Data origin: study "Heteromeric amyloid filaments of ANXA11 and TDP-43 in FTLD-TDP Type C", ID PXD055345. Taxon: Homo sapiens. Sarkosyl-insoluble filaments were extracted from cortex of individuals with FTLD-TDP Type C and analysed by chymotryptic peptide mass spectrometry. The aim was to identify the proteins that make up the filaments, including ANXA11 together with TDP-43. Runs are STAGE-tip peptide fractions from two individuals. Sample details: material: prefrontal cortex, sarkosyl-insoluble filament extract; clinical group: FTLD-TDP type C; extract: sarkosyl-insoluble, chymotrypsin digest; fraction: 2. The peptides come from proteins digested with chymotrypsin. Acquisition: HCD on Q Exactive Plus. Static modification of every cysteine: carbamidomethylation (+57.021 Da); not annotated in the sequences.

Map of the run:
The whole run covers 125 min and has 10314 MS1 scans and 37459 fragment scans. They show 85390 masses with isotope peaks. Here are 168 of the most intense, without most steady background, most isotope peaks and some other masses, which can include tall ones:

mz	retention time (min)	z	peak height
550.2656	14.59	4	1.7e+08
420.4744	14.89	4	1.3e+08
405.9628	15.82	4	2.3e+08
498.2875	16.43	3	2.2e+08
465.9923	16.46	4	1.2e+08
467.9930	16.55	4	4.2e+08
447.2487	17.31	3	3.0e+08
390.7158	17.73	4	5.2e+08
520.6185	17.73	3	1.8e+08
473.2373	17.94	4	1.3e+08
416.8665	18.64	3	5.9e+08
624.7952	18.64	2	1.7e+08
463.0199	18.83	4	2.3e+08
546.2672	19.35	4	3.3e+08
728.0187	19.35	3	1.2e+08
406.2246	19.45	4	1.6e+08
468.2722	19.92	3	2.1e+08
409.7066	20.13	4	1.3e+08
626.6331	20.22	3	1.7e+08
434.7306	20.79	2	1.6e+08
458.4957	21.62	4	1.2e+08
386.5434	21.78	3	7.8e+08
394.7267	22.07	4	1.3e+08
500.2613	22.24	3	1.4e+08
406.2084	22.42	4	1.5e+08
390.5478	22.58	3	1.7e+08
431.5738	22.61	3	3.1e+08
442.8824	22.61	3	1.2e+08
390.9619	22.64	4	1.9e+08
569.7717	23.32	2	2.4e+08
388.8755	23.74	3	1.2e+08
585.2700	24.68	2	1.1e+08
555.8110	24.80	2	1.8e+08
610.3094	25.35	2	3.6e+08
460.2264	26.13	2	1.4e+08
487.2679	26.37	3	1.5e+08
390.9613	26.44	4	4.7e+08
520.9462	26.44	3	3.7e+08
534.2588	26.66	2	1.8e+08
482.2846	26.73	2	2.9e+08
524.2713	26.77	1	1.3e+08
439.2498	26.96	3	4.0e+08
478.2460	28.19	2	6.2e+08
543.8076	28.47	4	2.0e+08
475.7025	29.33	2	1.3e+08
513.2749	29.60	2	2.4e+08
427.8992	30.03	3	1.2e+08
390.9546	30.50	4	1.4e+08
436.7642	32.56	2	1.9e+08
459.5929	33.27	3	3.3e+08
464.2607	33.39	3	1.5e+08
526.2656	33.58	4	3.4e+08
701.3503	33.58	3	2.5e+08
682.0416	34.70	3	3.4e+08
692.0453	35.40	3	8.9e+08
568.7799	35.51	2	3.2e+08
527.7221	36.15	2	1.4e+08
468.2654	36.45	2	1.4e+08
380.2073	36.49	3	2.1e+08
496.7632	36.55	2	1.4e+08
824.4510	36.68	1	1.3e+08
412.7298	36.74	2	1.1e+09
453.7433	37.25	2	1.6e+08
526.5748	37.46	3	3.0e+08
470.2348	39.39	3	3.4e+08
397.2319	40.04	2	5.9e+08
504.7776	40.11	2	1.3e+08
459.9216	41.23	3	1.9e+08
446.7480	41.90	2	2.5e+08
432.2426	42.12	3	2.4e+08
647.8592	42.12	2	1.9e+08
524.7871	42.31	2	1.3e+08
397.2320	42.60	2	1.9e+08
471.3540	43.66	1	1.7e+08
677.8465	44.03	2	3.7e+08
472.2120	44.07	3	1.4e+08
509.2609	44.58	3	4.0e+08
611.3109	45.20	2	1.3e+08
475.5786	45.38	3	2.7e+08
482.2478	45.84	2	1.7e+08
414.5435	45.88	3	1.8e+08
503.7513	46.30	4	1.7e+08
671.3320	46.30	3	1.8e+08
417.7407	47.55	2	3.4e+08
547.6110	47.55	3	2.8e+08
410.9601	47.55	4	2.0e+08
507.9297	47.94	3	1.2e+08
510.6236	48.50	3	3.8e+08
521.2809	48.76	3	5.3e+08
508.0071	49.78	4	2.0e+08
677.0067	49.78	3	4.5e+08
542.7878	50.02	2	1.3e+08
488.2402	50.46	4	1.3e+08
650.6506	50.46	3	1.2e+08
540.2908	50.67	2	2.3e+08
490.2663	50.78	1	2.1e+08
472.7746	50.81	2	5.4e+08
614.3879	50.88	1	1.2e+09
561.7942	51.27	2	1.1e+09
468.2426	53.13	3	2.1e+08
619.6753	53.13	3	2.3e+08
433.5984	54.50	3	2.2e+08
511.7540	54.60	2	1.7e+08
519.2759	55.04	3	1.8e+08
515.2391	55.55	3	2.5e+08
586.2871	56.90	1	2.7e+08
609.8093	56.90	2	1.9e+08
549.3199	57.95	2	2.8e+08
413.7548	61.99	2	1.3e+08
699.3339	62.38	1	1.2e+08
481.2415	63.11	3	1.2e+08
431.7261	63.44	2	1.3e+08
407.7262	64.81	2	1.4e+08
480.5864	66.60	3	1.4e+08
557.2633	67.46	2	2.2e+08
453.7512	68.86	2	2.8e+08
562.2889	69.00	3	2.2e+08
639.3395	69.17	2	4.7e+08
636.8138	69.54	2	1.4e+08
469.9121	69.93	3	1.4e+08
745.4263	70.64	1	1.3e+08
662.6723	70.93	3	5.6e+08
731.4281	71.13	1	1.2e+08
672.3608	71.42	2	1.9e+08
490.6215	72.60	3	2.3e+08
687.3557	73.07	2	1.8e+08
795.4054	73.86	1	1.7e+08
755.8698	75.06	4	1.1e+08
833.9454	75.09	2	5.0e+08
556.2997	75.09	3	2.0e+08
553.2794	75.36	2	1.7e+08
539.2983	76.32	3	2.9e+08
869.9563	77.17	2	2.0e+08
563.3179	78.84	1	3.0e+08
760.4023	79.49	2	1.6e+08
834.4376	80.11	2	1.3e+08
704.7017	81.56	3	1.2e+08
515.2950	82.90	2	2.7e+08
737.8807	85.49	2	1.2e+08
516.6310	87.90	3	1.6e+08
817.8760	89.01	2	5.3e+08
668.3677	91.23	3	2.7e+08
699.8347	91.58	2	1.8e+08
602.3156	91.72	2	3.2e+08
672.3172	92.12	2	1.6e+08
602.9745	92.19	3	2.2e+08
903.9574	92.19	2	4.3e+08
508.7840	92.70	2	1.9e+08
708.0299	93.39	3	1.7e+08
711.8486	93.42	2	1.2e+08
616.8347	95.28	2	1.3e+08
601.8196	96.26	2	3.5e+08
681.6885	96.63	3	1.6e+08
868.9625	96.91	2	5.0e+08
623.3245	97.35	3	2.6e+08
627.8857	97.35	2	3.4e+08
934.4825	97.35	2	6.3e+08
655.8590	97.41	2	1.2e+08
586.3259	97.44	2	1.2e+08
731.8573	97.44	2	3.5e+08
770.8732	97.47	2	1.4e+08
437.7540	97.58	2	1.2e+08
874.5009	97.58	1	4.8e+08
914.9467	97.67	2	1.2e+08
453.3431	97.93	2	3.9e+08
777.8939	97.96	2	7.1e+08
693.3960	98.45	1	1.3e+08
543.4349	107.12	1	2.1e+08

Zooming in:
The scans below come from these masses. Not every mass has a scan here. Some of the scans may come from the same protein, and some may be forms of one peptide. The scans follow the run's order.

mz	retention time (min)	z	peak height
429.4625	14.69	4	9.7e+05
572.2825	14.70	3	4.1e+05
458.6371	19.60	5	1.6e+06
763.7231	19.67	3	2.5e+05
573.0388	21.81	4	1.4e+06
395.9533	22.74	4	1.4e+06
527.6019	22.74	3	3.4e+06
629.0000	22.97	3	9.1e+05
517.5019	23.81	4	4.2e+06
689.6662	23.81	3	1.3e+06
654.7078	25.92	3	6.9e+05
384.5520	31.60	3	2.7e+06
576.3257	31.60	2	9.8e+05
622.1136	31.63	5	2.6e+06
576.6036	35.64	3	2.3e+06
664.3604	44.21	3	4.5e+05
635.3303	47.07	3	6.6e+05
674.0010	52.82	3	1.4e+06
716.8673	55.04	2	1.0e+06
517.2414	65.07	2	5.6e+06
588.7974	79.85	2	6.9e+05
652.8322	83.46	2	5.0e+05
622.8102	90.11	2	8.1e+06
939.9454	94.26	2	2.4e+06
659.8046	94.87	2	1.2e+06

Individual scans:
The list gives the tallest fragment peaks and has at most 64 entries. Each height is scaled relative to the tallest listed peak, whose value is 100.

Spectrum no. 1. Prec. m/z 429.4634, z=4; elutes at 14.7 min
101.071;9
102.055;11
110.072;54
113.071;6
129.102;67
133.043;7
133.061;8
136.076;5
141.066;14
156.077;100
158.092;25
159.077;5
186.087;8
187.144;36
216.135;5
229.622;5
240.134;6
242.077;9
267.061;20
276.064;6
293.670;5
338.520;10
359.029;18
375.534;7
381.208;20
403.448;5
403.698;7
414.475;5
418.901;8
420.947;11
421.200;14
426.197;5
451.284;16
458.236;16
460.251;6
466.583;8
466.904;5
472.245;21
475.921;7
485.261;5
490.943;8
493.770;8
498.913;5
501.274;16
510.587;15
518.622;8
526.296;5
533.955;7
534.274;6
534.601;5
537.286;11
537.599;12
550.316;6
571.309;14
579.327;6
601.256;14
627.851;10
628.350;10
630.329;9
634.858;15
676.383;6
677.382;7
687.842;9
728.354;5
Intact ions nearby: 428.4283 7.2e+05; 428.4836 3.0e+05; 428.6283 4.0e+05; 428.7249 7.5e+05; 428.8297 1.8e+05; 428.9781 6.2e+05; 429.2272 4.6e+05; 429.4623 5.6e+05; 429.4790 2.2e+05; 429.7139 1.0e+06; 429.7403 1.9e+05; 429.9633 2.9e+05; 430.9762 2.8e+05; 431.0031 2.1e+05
Identified fragments: y1 at 156.077, y4 at 458.236, y4^2 at 229.622, y5^2 at 293.670, y9^3 at 338.520, y10^2 at 571.309, y10^3 at 381.208, y11^2 at 627.851, y11^3 at 418.901, y12^3 at 472.245, y13^3 at 510.587, y14^3 at 534.274, b2 at 186.087, a2 at 158.092, imm(Q) at 101.071, imm(E) at 102.055, imm(H) at 110.072, imm(C(cam)) at 133.043, y11^2 iso1 at 628.350
Ranked matches:
#1 NADCLQRAAEKSSKH	99%

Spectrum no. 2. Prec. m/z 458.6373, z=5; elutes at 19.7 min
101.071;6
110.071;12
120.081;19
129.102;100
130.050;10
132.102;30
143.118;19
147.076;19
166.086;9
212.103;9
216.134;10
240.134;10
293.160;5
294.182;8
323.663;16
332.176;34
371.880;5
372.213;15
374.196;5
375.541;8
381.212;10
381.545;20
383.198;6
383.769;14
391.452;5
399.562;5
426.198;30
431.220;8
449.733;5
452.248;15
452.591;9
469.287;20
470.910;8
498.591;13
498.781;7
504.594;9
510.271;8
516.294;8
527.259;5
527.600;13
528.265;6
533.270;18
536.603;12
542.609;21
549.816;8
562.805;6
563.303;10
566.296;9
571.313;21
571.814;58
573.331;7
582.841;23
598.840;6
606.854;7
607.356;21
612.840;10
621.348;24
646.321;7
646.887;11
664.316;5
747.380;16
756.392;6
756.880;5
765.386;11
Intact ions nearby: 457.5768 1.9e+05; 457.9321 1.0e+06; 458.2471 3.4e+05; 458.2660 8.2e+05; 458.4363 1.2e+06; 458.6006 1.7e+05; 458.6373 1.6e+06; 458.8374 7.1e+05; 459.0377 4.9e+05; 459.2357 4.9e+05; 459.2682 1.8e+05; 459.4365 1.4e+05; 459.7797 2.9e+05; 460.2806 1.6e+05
Identified fragments: y1 at 166.086, y2 at 294.182, y3 at 381.212, y4 at 452.248, y5 at 566.296, y6^2 at 332.176, b7 at 765.386, b7^2 at 383.198, b13^3 at 470.910, b14^2 at 756.392, b14^3 at 504.594, b15^3 at 542.609, y6-17 at 646.321, y6-17^2 at 323.663, b7-18 at 747.380, b7-18^2 at 374.196, a2 at 143.118, imm(H) at 110.071, imm(F) at 120.081
Ranked matches:
#1 GIKHEEAPGHRPTTNPNASKF via the M+1 peak	90%

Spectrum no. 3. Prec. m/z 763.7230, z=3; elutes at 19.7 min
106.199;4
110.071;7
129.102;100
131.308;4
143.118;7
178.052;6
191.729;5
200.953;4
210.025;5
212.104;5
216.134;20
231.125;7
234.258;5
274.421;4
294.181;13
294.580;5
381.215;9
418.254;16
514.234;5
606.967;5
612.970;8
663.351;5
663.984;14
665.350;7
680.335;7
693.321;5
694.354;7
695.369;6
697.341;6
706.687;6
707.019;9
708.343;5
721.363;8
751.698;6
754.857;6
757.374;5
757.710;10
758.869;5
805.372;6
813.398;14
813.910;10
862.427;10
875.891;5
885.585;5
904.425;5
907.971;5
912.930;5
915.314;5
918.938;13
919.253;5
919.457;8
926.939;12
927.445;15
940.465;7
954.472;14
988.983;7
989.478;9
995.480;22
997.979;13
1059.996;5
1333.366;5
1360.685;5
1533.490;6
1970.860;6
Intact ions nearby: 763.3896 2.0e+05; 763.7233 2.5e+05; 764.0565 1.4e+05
Identified fragments: y2 at 294.181, y3 at 381.215, y6 at 663.351, y17^2 at 926.939, y18^2 at 995.480, y18^3 at 663.984, y19^3 at 706.687, b6 at 694.354, b8 at 862.427, b9 at 919.457, b15^2 at 813.398, b17^2 at 918.938, b18^2 at 954.472, b19^2 at 997.979, b4-18 at 418.254, b13-17^2 at 697.341, b19-18^2 at 988.983, b19-17^2 at 989.478, a2 at 143.118, precursor-18^3 at 757.374, precursor-17^3 at 757.710, imm(H) at 110.071, y19^3 iso1 at 707.019, y17^2 iso1 at 927.445
Ranked matches:
#1 GIKHEEAPGHRPTTNPNASKF via the M+1 peak	90%

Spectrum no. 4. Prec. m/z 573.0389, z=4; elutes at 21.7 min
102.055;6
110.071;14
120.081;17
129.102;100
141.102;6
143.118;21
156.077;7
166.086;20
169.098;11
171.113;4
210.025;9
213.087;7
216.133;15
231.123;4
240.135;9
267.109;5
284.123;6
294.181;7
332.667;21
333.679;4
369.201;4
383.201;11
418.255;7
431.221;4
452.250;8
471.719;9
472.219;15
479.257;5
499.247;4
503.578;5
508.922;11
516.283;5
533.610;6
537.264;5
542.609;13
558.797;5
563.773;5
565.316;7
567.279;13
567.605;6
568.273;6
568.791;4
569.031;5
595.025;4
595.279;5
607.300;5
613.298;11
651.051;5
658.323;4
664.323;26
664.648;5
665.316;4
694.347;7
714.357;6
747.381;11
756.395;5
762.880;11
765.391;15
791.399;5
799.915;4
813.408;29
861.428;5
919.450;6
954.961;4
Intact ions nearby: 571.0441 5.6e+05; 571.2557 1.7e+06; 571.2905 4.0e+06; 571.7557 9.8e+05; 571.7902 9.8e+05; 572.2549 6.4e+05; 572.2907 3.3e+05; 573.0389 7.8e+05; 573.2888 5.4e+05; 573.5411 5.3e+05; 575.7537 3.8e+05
Identified fragments: y1 at 166.086, y2 at 294.181, y4 at 452.250, y5 at 567.279, y6 at 664.323, y6^2 at 332.667, y13^2 at 714.357, y14^2 at 762.880, y14^3 at 508.922, b2 at 171.113, b5 at 565.316, b6 at 694.347, b7 at 765.391, b7^2 at 383.201, b9 at 919.450, b14^2 at 756.395, b15^2 at 813.408, b15^3 at 542.609, b17^3 at 613.298, b18^2 at 954.961, b3-18^2 at 141.102, b4-18 at 418.255, b7-18 at 747.381, a2 at 143.118, precursor-17^4 at 568.791, int AP at 169.098, int PN(+0.98) at 213.087, int SK at 216.133, int HE at 267.109, int PN(+0.98)A at 284.123, int PN(+0.98)ASK at 499.247, imm(E) at 102.055, imm(H) at 110.071, imm(F) at 120.081
Ranked matches:
#1 GIKHEEAPGHRPTTNPN(+0.98)ASKF	98%

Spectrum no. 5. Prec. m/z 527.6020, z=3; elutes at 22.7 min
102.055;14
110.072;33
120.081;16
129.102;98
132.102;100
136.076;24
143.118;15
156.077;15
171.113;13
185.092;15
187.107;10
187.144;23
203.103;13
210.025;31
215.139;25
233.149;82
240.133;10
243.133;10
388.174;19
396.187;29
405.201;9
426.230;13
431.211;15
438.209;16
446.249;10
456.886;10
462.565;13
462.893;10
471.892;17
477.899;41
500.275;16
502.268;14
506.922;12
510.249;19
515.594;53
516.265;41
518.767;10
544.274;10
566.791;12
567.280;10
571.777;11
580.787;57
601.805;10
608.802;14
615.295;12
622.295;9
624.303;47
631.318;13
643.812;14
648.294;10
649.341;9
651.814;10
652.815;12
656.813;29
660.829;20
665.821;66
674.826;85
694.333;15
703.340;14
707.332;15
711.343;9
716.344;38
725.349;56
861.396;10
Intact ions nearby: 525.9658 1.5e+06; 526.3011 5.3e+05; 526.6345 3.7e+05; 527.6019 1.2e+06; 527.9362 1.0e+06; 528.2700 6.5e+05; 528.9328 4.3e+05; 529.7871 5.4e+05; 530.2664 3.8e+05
Identified fragments: y1 at 132.102, y2 at 233.149, b3 at 388.174, b4 at 516.265, b7^2 at 431.211, b10^2 at 580.787, b11^2 at 624.303, b12^2 at 674.826, b13^2 at 725.349, y2-18 at 215.139, b10-18^2 at 571.777, b11-18^2 at 615.295, b12-18^2 at 665.821, b13-18^2 at 716.344, int GL-28 at 143.118, int GL at 171.113, int TT-18 at 185.092, int TT at 203.103, int LE at 243.133, imm(E) at 102.055
Ranked matches:
#1 RCAKCGKGLESTTL	99%

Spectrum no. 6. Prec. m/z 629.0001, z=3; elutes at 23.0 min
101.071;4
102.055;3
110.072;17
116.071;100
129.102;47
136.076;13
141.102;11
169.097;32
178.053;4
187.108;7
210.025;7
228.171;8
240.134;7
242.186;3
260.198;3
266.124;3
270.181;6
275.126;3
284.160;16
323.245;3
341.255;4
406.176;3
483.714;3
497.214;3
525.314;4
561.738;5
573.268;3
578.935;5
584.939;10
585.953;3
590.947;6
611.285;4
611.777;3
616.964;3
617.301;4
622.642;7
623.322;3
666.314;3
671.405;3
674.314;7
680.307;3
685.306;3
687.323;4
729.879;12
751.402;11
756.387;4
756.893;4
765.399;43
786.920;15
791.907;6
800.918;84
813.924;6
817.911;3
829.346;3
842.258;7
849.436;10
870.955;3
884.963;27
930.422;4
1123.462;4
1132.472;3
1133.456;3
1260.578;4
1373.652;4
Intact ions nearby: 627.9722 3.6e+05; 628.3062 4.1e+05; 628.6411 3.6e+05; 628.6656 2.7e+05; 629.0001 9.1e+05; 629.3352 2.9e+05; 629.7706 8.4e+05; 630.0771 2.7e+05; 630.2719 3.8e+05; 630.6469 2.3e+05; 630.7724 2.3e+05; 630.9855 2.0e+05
Identified fragments: y1 at 116.071, y2 at 187.108, y3 at 284.160, b2 at 228.171, b3 at 341.255, b6 at 671.405, b14^2 at 729.879, b15^2 at 765.399, b16^2 at 800.918, b18^2 at 884.963, y2-18 at 169.097, b3-18 at 323.245, b5-17^2 at 270.181, b15-18^2 at 756.387, b15-17^2 at 756.893, b16-18^2 at 791.907, int AAP at 240.134, int KL at 242.186, imm(E) at 102.055
Ranked matches:
#1 VKLKSDTRSAEEGGAAPAP via the M+1 peak	90%

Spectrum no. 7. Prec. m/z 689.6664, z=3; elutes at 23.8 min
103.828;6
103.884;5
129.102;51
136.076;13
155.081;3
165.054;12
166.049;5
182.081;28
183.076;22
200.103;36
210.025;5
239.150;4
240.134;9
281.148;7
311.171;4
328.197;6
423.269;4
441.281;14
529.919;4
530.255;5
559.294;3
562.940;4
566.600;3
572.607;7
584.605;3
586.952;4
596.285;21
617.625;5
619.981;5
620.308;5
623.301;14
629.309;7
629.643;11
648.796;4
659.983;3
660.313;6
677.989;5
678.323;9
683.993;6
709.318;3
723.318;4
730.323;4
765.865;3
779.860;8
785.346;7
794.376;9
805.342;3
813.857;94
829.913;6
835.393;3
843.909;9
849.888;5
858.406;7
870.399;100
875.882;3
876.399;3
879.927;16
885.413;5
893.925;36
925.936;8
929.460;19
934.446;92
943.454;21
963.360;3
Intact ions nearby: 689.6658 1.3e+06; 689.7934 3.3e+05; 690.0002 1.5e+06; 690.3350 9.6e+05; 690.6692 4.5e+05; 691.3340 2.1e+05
Identified fragments: y1 at 182.081, y2 at 281.148, y10^2 at 648.796, y13^2 at 785.346, y14^2 at 813.857, y15^2 at 870.399, y16^2 at 934.446, y16^3 at 623.301, b2 at 200.103, b3 at 328.197, b4 at 441.281, b14^2 at 794.376, b15^2 at 858.406, b16^2 at 893.925, b17^2 at 943.454, y14-17^2 at 805.342, y16-17^2 at 925.936, b2-17 at 183.076, b3-17 at 311.171, b4-18 at 423.269, b15-17^2 at 849.888, b16-17^2 at 885.413, precursor-17^3 at 683.993, imm(Y) at 136.076
Ranked matches:
#1 AQKIGGSERCPRCSQAVY	99%

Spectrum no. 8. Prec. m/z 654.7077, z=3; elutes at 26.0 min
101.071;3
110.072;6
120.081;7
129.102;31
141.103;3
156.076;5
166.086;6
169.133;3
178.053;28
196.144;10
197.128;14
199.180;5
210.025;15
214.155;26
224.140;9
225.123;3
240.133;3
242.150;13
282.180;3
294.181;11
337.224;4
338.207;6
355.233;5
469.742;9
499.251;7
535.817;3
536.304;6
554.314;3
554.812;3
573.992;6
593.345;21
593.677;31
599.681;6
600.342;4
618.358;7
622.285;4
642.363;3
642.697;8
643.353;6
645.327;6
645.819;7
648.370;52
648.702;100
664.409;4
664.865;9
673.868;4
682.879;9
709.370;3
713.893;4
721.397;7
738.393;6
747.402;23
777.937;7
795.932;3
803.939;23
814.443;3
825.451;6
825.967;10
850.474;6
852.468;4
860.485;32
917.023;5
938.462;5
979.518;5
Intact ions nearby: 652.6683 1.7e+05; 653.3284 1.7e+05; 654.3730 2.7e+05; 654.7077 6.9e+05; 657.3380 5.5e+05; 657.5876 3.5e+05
Identified fragments: y1 at 166.086, y2 at 294.181, y5 at 664.409, y7 at 850.474, y8 at 979.518, y9^2 at 554.314, y10^2 at 618.358, y11^2 at 682.879, y12^2 at 747.402, y13^2 at 803.939, y14^2 at 860.485, y14^3 at 573.992, y15^2 at 917.023, b2 at 242.150, b3 at 355.233, y11-18^2 at 673.868, y12-18^2 at 738.393, b2-18 at 224.140, b2-17 at 225.123, b3-18 at 337.224, b3-17 at 338.207, b6-17 at 709.370, a1 at 101.071, a2 at 214.155, precursor-18^3 at 648.370, precursor-17^3 at 648.702, imm(F) at 120.081, y9^2 iso1 at 554.812
Ranked matches:
#1 QLLIEEKKEGEKNKKF via the M+1 peak	99%

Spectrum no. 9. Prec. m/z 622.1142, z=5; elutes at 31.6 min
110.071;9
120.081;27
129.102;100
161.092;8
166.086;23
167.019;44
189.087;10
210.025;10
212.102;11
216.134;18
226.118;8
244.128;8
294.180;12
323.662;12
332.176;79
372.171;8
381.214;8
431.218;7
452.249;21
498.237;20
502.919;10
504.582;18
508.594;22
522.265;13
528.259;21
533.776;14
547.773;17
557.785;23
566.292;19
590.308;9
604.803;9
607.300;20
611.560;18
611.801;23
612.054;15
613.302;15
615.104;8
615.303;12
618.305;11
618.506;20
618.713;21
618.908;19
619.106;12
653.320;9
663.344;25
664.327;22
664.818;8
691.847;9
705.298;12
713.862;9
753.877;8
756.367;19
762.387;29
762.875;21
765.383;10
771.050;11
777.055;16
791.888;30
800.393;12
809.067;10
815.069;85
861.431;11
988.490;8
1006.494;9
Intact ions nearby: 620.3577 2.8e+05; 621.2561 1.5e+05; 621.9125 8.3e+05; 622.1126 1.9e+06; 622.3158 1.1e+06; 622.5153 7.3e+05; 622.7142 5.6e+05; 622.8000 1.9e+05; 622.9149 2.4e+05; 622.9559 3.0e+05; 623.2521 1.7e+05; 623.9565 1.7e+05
Identified fragments: y1 at 166.086, y2 at 294.180, y3 at 381.214, y4 at 452.249, y5 at 566.292, y6 at 663.344, y6^2 at 332.176, y13^2 at 713.862, y14^2 at 762.387, y14^3 at 508.594, y17^3 at 618.305, b2 at 189.087, b7 at 705.298, b10 at 988.490, b13^2 at 691.847, b14^2 at 756.367, b14^3 at 504.582, b15^2 at 791.888, b15^3 at 528.259, b22^3 at 777.055, b23^3 at 815.069, y6-17^2 at 323.662, y14-17^2 at 753.877, b19-18^2 at 1006.494, a2 at 161.092, precursor-17^5 at 618.506, int NP at 212.102, int SK at 216.134, int APG at 226.118, int DK at 244.128, imm(H) at 110.071, imm(F) at 120.081
Ranked matches:
#1 STDKGESLGIKHEEAPGHRPTTNPNASKF via the M+1 peak	99%

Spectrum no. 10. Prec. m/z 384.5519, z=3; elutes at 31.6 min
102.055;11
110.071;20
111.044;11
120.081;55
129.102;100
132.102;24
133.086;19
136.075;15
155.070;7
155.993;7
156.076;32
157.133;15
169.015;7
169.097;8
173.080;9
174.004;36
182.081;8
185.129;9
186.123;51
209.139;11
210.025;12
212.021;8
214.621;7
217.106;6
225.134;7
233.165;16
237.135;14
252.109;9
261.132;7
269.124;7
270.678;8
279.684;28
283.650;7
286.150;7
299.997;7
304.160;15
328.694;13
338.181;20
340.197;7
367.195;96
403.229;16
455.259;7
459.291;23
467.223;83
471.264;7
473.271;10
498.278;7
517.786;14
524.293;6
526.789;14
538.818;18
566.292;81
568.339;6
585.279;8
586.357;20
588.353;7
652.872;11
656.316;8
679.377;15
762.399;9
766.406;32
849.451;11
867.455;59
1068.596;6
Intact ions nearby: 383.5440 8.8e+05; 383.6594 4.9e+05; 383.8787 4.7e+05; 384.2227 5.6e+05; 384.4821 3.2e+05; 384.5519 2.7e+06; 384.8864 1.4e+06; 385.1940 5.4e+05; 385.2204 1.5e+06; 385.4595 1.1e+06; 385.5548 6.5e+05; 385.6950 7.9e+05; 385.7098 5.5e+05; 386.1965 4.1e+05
Identified fragments: y1 at 182.081, y2 at 338.181, y3 at 467.223, y4 at 566.292, y4^2 at 283.650, y5 at 679.377, y6 at 766.406, y7 at 867.455, y8^2 at 498.278, y9^2 at 526.789, b5 at 473.271, b6 at 586.357, y7-18 at 849.451, y9-18^2 at 517.786, b5-18 at 455.259, b6-18 at 568.339, a2 at 129.102, int GK at 186.123, int ER at 286.150, imm(E) at 102.055, imm(Y) at 136.075
Ranked matches:
#1 VGKTSLVERY	99%

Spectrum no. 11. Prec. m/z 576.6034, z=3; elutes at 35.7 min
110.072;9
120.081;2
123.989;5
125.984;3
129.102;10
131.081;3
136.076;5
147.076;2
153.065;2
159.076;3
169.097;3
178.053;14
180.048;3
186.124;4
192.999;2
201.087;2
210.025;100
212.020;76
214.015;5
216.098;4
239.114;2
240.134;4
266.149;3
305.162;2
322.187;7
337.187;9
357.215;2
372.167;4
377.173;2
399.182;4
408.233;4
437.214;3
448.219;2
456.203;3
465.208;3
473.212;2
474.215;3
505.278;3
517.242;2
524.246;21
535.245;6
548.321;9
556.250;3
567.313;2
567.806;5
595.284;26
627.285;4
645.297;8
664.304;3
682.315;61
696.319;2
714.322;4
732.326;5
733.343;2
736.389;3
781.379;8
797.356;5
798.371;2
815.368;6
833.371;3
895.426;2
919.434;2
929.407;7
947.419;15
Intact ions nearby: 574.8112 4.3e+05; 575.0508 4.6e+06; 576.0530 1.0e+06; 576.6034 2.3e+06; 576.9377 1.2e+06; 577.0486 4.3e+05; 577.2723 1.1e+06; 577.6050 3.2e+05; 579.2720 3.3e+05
Identified fragments: y2 at 322.187, y3 at 437.214, y4 at 524.246, y5 at 595.284, y6 at 682.315, y7 at 781.379, y8 at 895.426, y8^2 at 448.219, b3 at 372.167, b4 at 473.212, b6 at 645.297, b7 at 732.326, b8 at 833.371, b9 at 947.419, b9^2 at 474.215, y2-17 at 305.162, y6-18 at 664.304, b5-18 at 556.250, b6-18 at 627.285, b7-18 at 714.322, b8-18 at 815.368, b9-18 at 929.407, b9-18^2 at 465.208, int AS-28 at 131.081, int AS at 159.076, int TN at 216.098, int HT at 239.114, imm(H) at 110.072, imm(F) at 120.081, imm(Y) at 136.076
Ranked matches:
#1 YAHTTASTNVSASDRF	99%

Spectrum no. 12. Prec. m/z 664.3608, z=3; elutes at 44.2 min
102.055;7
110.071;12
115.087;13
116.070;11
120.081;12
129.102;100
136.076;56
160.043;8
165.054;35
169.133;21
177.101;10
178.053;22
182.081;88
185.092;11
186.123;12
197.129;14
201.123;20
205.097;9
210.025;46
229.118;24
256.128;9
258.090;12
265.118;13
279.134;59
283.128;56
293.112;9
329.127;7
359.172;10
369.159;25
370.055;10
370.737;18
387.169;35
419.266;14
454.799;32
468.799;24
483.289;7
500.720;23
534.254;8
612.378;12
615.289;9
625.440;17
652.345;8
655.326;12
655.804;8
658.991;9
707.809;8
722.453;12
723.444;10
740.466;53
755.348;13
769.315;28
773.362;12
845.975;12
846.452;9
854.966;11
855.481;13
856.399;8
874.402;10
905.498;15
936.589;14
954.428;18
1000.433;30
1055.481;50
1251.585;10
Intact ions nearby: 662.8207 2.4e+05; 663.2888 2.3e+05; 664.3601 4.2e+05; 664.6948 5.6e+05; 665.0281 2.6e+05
Identified fragments: y1 at 182.081, y2 at 283.128, y7 at 769.315, y9 at 954.428, y10 at 1055.481, b6 at 625.440, b7 at 740.466, b7^2 at 370.737, b8^2 at 419.266, b9 at 936.589, b9^2 at 468.799, b17^2 at 854.966, b18^2 at 905.498, y2-18 at 265.118, b7-18 at 722.453, b7-17 at 723.444, b17-18^2 at 845.975, b17-17^2 at 846.452, int PV-28 at 169.133, int GK at 186.123, int PV at 197.129, int VT at 201.123, int ID at 229.118, int PC at 258.090, int PCA at 329.127, int PVTGK at 483.289, imm(Y) at 136.076
Ranked matches:
#1 KVGKVIDPVTGKPCAGTTY	90%

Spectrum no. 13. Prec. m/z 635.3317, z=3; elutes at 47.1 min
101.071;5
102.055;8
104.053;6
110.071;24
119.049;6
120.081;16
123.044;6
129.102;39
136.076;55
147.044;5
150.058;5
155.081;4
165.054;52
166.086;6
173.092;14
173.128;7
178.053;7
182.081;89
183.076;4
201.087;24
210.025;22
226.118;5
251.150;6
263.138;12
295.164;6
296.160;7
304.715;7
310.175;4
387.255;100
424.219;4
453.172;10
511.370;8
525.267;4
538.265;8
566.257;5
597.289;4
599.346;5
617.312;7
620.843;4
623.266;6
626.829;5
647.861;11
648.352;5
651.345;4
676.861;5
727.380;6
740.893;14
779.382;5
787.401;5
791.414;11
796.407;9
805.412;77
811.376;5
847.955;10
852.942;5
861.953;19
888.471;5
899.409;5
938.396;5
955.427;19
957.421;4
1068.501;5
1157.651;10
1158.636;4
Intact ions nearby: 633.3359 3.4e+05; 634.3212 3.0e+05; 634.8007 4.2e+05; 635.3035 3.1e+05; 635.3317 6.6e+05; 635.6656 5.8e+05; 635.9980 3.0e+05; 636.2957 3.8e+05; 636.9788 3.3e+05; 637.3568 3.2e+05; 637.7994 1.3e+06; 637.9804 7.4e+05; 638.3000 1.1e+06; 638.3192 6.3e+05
Identified fragments: y1 at 182.081, y2 at 295.164, b2^2 at 129.102, b5 at 599.346, b8 at 888.471, b11 at 1157.651, b12^2 at 647.861, b14^2 at 740.893, b15^2 at 805.412, b16^2 at 861.953, b15-18^2 at 796.407, b16-18^2 at 852.942, int HGEE at 453.172, imm(E) at 102.055, imm(H) at 110.071, imm(Y) at 136.076
Ranked matches:
#1 KKNLDSTTVAVHGEEIY	99%

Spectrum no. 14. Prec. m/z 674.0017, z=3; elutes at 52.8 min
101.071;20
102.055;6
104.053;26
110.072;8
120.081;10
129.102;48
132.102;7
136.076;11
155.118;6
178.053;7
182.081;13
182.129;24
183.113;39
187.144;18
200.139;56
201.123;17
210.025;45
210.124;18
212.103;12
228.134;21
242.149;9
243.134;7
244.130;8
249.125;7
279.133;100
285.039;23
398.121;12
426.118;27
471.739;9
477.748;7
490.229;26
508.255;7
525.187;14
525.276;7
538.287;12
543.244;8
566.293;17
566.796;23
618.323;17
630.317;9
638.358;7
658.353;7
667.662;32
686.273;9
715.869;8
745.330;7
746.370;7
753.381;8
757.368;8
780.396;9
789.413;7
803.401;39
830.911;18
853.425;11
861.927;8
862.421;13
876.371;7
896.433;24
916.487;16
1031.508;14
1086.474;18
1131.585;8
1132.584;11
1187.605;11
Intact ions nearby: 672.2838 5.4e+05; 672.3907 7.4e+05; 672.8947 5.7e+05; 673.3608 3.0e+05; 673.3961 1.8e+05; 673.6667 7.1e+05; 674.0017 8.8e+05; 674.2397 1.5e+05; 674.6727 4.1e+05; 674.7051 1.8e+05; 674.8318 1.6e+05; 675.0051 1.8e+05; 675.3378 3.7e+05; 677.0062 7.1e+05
Identified fragments: y1 at 182.081, y2 at 279.133, y4 at 490.229, y5 at 618.323, y7 at 803.401, y8 at 916.487, y9 at 1031.508, y11 at 1187.605, y12^2 at 658.353, y13^2 at 715.869, y15^2 at 830.911, y16^2 at 896.433, b2 at 228.134, b2-18 at 210.124, b6-18 at 686.273, b10-17 at 1086.474, b10-18^2 at 543.244, b16-18^2 at 861.927, b16-17^2 at 862.421, a1 at 101.071, a2 at 200.139, precursor-18^3 at 667.662, int PN at 212.103, int DK at 244.130, imm(E) at 102.055, imm(M) at 104.053, imm(Y) at 136.076
Ranked matches:
#1 QVMTEDKGVDLGQKPNPY via the M+1 peak	99%

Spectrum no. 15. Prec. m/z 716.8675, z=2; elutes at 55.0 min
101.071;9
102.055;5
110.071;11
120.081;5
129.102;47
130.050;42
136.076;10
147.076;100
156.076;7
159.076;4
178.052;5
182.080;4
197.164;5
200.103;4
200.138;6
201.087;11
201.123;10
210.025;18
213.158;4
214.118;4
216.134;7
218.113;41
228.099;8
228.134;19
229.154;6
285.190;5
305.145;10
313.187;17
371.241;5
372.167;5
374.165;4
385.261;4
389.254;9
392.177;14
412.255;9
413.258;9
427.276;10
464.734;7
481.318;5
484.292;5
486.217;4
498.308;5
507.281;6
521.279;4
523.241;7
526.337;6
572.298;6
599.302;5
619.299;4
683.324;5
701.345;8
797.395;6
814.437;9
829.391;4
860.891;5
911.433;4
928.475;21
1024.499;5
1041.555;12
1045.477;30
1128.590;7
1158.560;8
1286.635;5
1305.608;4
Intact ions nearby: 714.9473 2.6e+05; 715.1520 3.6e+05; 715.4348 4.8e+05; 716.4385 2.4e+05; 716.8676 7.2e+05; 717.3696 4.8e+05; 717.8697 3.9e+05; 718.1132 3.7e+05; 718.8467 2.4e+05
Identified fragments: y1 at 147.076, y2 at 218.113, y3 at 305.145, y4 at 392.177, y6 at 619.299, b2 at 216.134, b5 at 572.298, b6 at 701.345, b7 at 814.437, b8 at 928.475, b8^2 at 464.734, b9 at 1041.555, b9^2 at 521.279, b10 at 1128.590, b12 at 1286.635, y1-17 at 130.050, y2-18 at 200.103, y2-17 at 201.087, y4-18 at 374.165, b6-18 at 683.324, b7-17 at 797.395, b8-17 at 911.433, b11-18^2 at 599.302, int SA at 159.076, int NL-28 at 200.138, int IS at 201.123, int NL at 228.134, int NLEE at 486.217, imm(Q) at 101.071, imm(E) at 102.055
Ranked matches:
#1 SKNLEELNISSAQ	98%

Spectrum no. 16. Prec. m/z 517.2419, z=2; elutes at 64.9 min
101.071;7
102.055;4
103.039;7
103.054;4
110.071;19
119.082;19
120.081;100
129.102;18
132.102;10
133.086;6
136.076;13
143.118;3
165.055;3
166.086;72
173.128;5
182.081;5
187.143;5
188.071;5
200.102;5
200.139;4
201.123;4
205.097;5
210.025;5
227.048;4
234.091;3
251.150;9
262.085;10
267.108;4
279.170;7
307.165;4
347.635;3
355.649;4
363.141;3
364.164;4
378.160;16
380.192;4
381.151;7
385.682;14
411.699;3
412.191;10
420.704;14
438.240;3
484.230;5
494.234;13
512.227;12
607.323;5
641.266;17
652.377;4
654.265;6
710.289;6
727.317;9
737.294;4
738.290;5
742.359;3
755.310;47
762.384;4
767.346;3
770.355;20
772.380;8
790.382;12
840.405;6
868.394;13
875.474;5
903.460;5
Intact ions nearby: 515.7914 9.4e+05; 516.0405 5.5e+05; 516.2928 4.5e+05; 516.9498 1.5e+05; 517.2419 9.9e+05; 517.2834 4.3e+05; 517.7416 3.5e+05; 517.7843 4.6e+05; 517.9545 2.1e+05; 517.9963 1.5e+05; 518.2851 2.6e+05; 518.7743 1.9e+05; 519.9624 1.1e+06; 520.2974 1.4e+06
Identified fragments: y1 at 166.086, y2 at 279.170, b2 at 262.085, b4 at 512.227, b5 at 641.266, b6 at 755.310, b6^2 at 378.160, b7 at 868.394, b6-18 at 737.294, b6-17 at 738.290, a2 at 234.091, a4 at 484.230, a6 at 727.317, a7 at 840.405, int LH at 251.150, int HE at 267.108, int HEN-18 at 363.141, int LHE at 380.192, int HEN at 381.151, int LHEN at 494.234, imm(E) at 102.055, imm(H) at 110.071, imm(F) at 120.081
Ranked matches:
#1 TCLHENLF	99%

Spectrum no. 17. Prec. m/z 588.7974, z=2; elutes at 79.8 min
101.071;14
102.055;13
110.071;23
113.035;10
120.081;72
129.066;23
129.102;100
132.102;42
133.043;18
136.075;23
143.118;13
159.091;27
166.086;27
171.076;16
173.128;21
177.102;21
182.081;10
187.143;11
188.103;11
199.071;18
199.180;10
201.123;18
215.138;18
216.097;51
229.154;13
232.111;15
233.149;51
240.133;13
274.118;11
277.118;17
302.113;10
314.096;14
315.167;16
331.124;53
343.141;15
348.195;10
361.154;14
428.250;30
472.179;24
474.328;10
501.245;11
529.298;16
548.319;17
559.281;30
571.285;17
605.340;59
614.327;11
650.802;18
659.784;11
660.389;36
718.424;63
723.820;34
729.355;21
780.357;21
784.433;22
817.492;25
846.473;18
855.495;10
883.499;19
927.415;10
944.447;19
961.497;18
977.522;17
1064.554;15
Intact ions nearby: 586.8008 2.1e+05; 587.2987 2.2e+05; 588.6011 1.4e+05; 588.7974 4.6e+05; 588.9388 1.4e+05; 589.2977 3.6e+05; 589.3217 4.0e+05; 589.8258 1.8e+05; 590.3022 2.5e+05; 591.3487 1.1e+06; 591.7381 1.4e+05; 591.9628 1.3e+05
Identified fragments: y1 at 132.102, y2 at 233.149, y4 at 474.328, y6 at 660.389, y7 at 846.473, y8 at 961.497, b2 at 216.097, b3 at 331.124, b8 at 944.447, y2-18 at 215.138, b2-17 at 199.071, b3-17 at 314.096, b8-17 at 927.415, a2 at 188.103, int GEK at 315.167, int GEKI at 428.250, int WGEK at 501.245, imm(E) at 102.055, imm(W) at 159.091
Ranked matches:
#1 TNDWGEKITL	99%

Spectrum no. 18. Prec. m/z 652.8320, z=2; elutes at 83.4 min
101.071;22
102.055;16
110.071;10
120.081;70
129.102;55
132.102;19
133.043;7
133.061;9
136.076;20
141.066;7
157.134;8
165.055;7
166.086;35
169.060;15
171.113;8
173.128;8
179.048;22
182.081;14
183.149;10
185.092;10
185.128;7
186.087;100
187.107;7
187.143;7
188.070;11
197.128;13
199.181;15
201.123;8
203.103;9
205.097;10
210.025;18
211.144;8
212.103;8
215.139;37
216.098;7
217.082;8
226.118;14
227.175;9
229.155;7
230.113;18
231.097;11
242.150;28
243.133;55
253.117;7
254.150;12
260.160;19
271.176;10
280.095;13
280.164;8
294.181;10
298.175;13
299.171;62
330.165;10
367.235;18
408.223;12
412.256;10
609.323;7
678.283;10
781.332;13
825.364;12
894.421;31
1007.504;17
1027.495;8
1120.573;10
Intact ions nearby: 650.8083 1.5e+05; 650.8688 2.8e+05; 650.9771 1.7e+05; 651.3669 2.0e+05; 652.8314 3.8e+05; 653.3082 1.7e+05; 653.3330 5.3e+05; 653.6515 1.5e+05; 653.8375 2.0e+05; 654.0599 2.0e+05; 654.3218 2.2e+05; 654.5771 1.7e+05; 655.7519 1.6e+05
Identified fragments: y1 at 132.102, y2 at 260.160, b2 at 243.133, b3 at 330.165, y2-18 at 242.150, b6-18 at 609.323, b10-18 at 1027.495, a2 at 215.139, imm(Q) at 101.071, imm(E) at 102.055
Ranked matches:
#1 LESPLSSETTQL	80%

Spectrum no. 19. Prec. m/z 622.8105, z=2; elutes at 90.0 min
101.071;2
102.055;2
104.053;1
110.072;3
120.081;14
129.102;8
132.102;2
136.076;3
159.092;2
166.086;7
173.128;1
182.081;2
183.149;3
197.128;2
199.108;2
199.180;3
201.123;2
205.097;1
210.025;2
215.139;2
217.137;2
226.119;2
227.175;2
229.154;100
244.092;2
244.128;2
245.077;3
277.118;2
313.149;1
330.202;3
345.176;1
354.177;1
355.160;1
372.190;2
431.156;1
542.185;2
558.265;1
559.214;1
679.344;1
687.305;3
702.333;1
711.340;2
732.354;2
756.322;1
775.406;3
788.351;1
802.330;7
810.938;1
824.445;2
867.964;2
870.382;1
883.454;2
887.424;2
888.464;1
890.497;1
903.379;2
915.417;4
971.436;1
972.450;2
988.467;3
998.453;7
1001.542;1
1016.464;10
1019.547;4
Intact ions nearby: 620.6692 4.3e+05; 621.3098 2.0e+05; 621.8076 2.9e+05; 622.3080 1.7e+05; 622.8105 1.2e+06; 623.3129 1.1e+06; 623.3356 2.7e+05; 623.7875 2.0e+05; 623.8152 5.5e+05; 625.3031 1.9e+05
Identified fragments: y1 at 132.102, y2 at 229.154, y3 at 330.202, b2 at 244.128, b3 at 372.190, b4 at 558.265, b5 at 687.305, b6 at 802.330, b7 at 915.417, b8 at 1016.464, b2-18 at 226.119, b3-18 at 354.177, b3-17 at 355.160, b8-18 at 998.453, a7 at 887.424, a8 at 988.467, int LT-18 at 197.128, int TP at 199.108, int LT at 215.139, int DQ at 244.092, int ED at 245.077, int WED at 431.156, int DQWE at 559.214, imm(Q) at 101.071, imm(E) at 102.055, imm(W) at 159.092
Ranked matches:
#1 KDQWEDLTPL	99%

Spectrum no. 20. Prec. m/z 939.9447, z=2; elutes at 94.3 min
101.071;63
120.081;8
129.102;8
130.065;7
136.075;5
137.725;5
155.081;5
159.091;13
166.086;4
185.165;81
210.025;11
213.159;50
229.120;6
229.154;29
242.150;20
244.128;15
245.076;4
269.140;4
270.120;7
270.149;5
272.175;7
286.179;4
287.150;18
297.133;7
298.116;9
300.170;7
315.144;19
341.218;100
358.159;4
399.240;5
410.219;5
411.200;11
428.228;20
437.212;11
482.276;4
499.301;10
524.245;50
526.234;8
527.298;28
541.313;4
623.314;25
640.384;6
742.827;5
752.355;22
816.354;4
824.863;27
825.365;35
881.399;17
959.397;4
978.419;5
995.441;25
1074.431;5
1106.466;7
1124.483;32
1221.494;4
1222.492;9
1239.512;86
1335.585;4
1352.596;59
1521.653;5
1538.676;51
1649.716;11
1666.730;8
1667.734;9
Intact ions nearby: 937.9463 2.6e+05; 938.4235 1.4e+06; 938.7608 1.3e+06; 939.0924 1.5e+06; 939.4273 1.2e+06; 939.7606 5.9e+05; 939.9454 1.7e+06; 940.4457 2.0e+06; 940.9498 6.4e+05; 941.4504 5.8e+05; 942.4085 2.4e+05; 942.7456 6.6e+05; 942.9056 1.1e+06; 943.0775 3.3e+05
Identified fragments: y1 at 166.086, y3 at 437.212, y4 at 524.245, y5 at 623.314, y6 at 752.355, y7 at 881.399, y8 at 995.441, y9 at 1124.483, y10 at 1239.512, y11 at 1352.596, y12 at 1538.676, y13 at 1666.730, b2 at 213.159, b3 at 341.218, b4 at 527.298, b5 at 640.384, y8-17 at 978.419, y9-18 at 1106.466, y10-18 at 1221.494, y10-17 at 1222.492, y12-17 at 1521.653, y13-17 at 1649.716, y13-18^2 at 824.863, a2 at 185.165, a4 at 499.301, int LD at 229.120, int IQ at 242.150, int DE at 245.076, int WL-28 at 272.175, int QW-28 at 287.150, int WL at 300.170, int QW at 315.144, int LDE at 358.159, int IQW at 428.228, int IQWL at 541.313, imm(Q) at 101.071, imm(F) at 120.081, imm(W) at 159.091, y13-18^2 iso1 at 825.365, y13 iso1 at 1667.734
Ranked matches:
#1 VIQWLDENEEVSRDF	99%

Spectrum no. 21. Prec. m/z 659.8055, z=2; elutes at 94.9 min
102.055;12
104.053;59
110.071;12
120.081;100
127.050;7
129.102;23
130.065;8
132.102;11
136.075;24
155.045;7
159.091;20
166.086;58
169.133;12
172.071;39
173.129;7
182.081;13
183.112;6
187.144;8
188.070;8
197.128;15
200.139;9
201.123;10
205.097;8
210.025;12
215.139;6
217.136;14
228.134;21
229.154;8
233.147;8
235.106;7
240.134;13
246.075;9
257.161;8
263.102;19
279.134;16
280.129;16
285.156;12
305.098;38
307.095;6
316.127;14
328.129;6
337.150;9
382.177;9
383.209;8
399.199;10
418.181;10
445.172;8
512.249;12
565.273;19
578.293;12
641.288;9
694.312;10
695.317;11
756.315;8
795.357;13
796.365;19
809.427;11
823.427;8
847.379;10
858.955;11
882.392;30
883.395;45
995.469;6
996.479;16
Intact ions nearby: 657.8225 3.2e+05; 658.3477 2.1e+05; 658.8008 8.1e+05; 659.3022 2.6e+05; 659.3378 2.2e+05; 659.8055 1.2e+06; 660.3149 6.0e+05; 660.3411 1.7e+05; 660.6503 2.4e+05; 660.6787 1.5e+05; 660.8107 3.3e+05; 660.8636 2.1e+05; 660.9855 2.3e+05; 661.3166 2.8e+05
Identified fragments: y1 at 166.086, y2 at 280.129, b2 at 172.071, b3 at 285.156, b4 at 399.199, y2-17 at 263.102, b2-17 at 155.045, b6-17 at 578.293, a3 at 257.161, int PVW at 383.209, int WEE at 445.172, int PVWE at 512.249, int PVWEE at 641.288, imm(E) at 102.055, imm(F) at 120.081, imm(W) at 159.091
Ranked matches:
#1 GNLNPVWEENF	99%

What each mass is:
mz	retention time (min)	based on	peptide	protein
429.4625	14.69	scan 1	NADCLQRAAEKSSKH	UNC13A (or a close relative)
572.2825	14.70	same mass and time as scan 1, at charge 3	NADCLQRAAEKSSKH	UNC13A (or a close relative)
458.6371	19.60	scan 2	GIKHEEAPGHRPTTNPNASKF via the M+1 peak	CSRP1
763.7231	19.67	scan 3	GIKHEEAPGHRPTTNPNASKF via the M+1 peak	CSRP1
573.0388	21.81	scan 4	GIKHEEAPGHRPTTNPN(+0.98)ASKF	CSRP1
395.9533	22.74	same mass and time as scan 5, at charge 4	RCAKCGKGLESTTL	CSRP1
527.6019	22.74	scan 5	RCAKCGKGLESTTL	CSRP1
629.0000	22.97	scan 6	VKLKSDTRSAEEGGAAPAP via the M+1 peak	UNC13A
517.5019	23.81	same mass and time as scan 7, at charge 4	AQKIGGSERCPRCSQAVY	CSRP1
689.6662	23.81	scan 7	AQKIGGSERCPRCSQAVY	CSRP1
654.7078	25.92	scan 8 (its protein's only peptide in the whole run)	QLLIEEKKEGEKNKKF via the M+1 peak	INPP1 (rests on one peptide)
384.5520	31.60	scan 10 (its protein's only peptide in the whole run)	VGKTSLVERY	RAB24 (rests on one peptide)
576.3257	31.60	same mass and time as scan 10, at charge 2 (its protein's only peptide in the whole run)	VGKTSLVERY	RAB24 (rests on one peptide)
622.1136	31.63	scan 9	STDKGESLGIKHEEAPGHRPTTNPNASKF via the M+1 peak	CSRP1
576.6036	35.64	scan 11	YAHTTASTNVSASDRF	UNC13A (or a close relative)
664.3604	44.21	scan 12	KVGKVIDPVTGKPCAGTTY	MRPS17
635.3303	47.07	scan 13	KKNLDSTTVAVHGEEIY	CSRP1
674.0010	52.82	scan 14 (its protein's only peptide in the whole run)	QVMTEDKGVDLGQKPNPY via the M+1 peak	RAB24 (rests on one peptide)
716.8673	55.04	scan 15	SKNLEELNISSAQ	MRPS17
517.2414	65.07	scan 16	TCLHENLF	UNC13A (or a close relative)
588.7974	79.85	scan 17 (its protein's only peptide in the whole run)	TNDWGEKITL	INPP1 (rests on one peptide)
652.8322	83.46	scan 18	LESPLSSETTQL (uncertain)	MRPS17, if the peptide is right
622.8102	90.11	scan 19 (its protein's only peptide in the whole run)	KDQWEDLTPL	ATP6AP1 (rests on one peptide)
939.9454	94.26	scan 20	VIQWLDENEEVSRDF	UNC13A
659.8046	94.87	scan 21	GNLNPVWEENF	UNC13A

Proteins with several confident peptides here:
- Scans 1, 6, 11, 16, 20 and 21: 6 peptides of Protein unc-13 homolog A (UNC13A, Q9UPW8). These scans cover residues 600-614, 717-727, 820-827, 908-923, 1149-1163 and 1685-1703 of its 1703 residues. 3 of the peptides could also come from a close relative.
- Scans 2, 3, 4, 5, 7, 9 and 13: 5 peptides of Cysteine and glycine-rich protein 1 (CSRP1, P21291). These scans cover residues 41-57, 81-127 and 145-158 of its 193 residues.
- Scans 8 and 17: 2 peptides of Inositol polyphosphate 1-phosphatase (INPP1, P49441). These scans cover residues 30-45 and 85-94 of its 399 residues.
- Scans 10 and 14: 2 peptides of Ras-related protein Rab-24 (RAB24, Q969Q5). These scans cover residues 18-27 and 179-196 of its 203 residues.
- Scans 12 and 15: 2 peptides of Small ribosomal subunit protein uS17m (MRPS17, Q9Y2R5). These scans cover residues 87-105 and 118-130 of its 130 residues. Scan 18 may belong here too.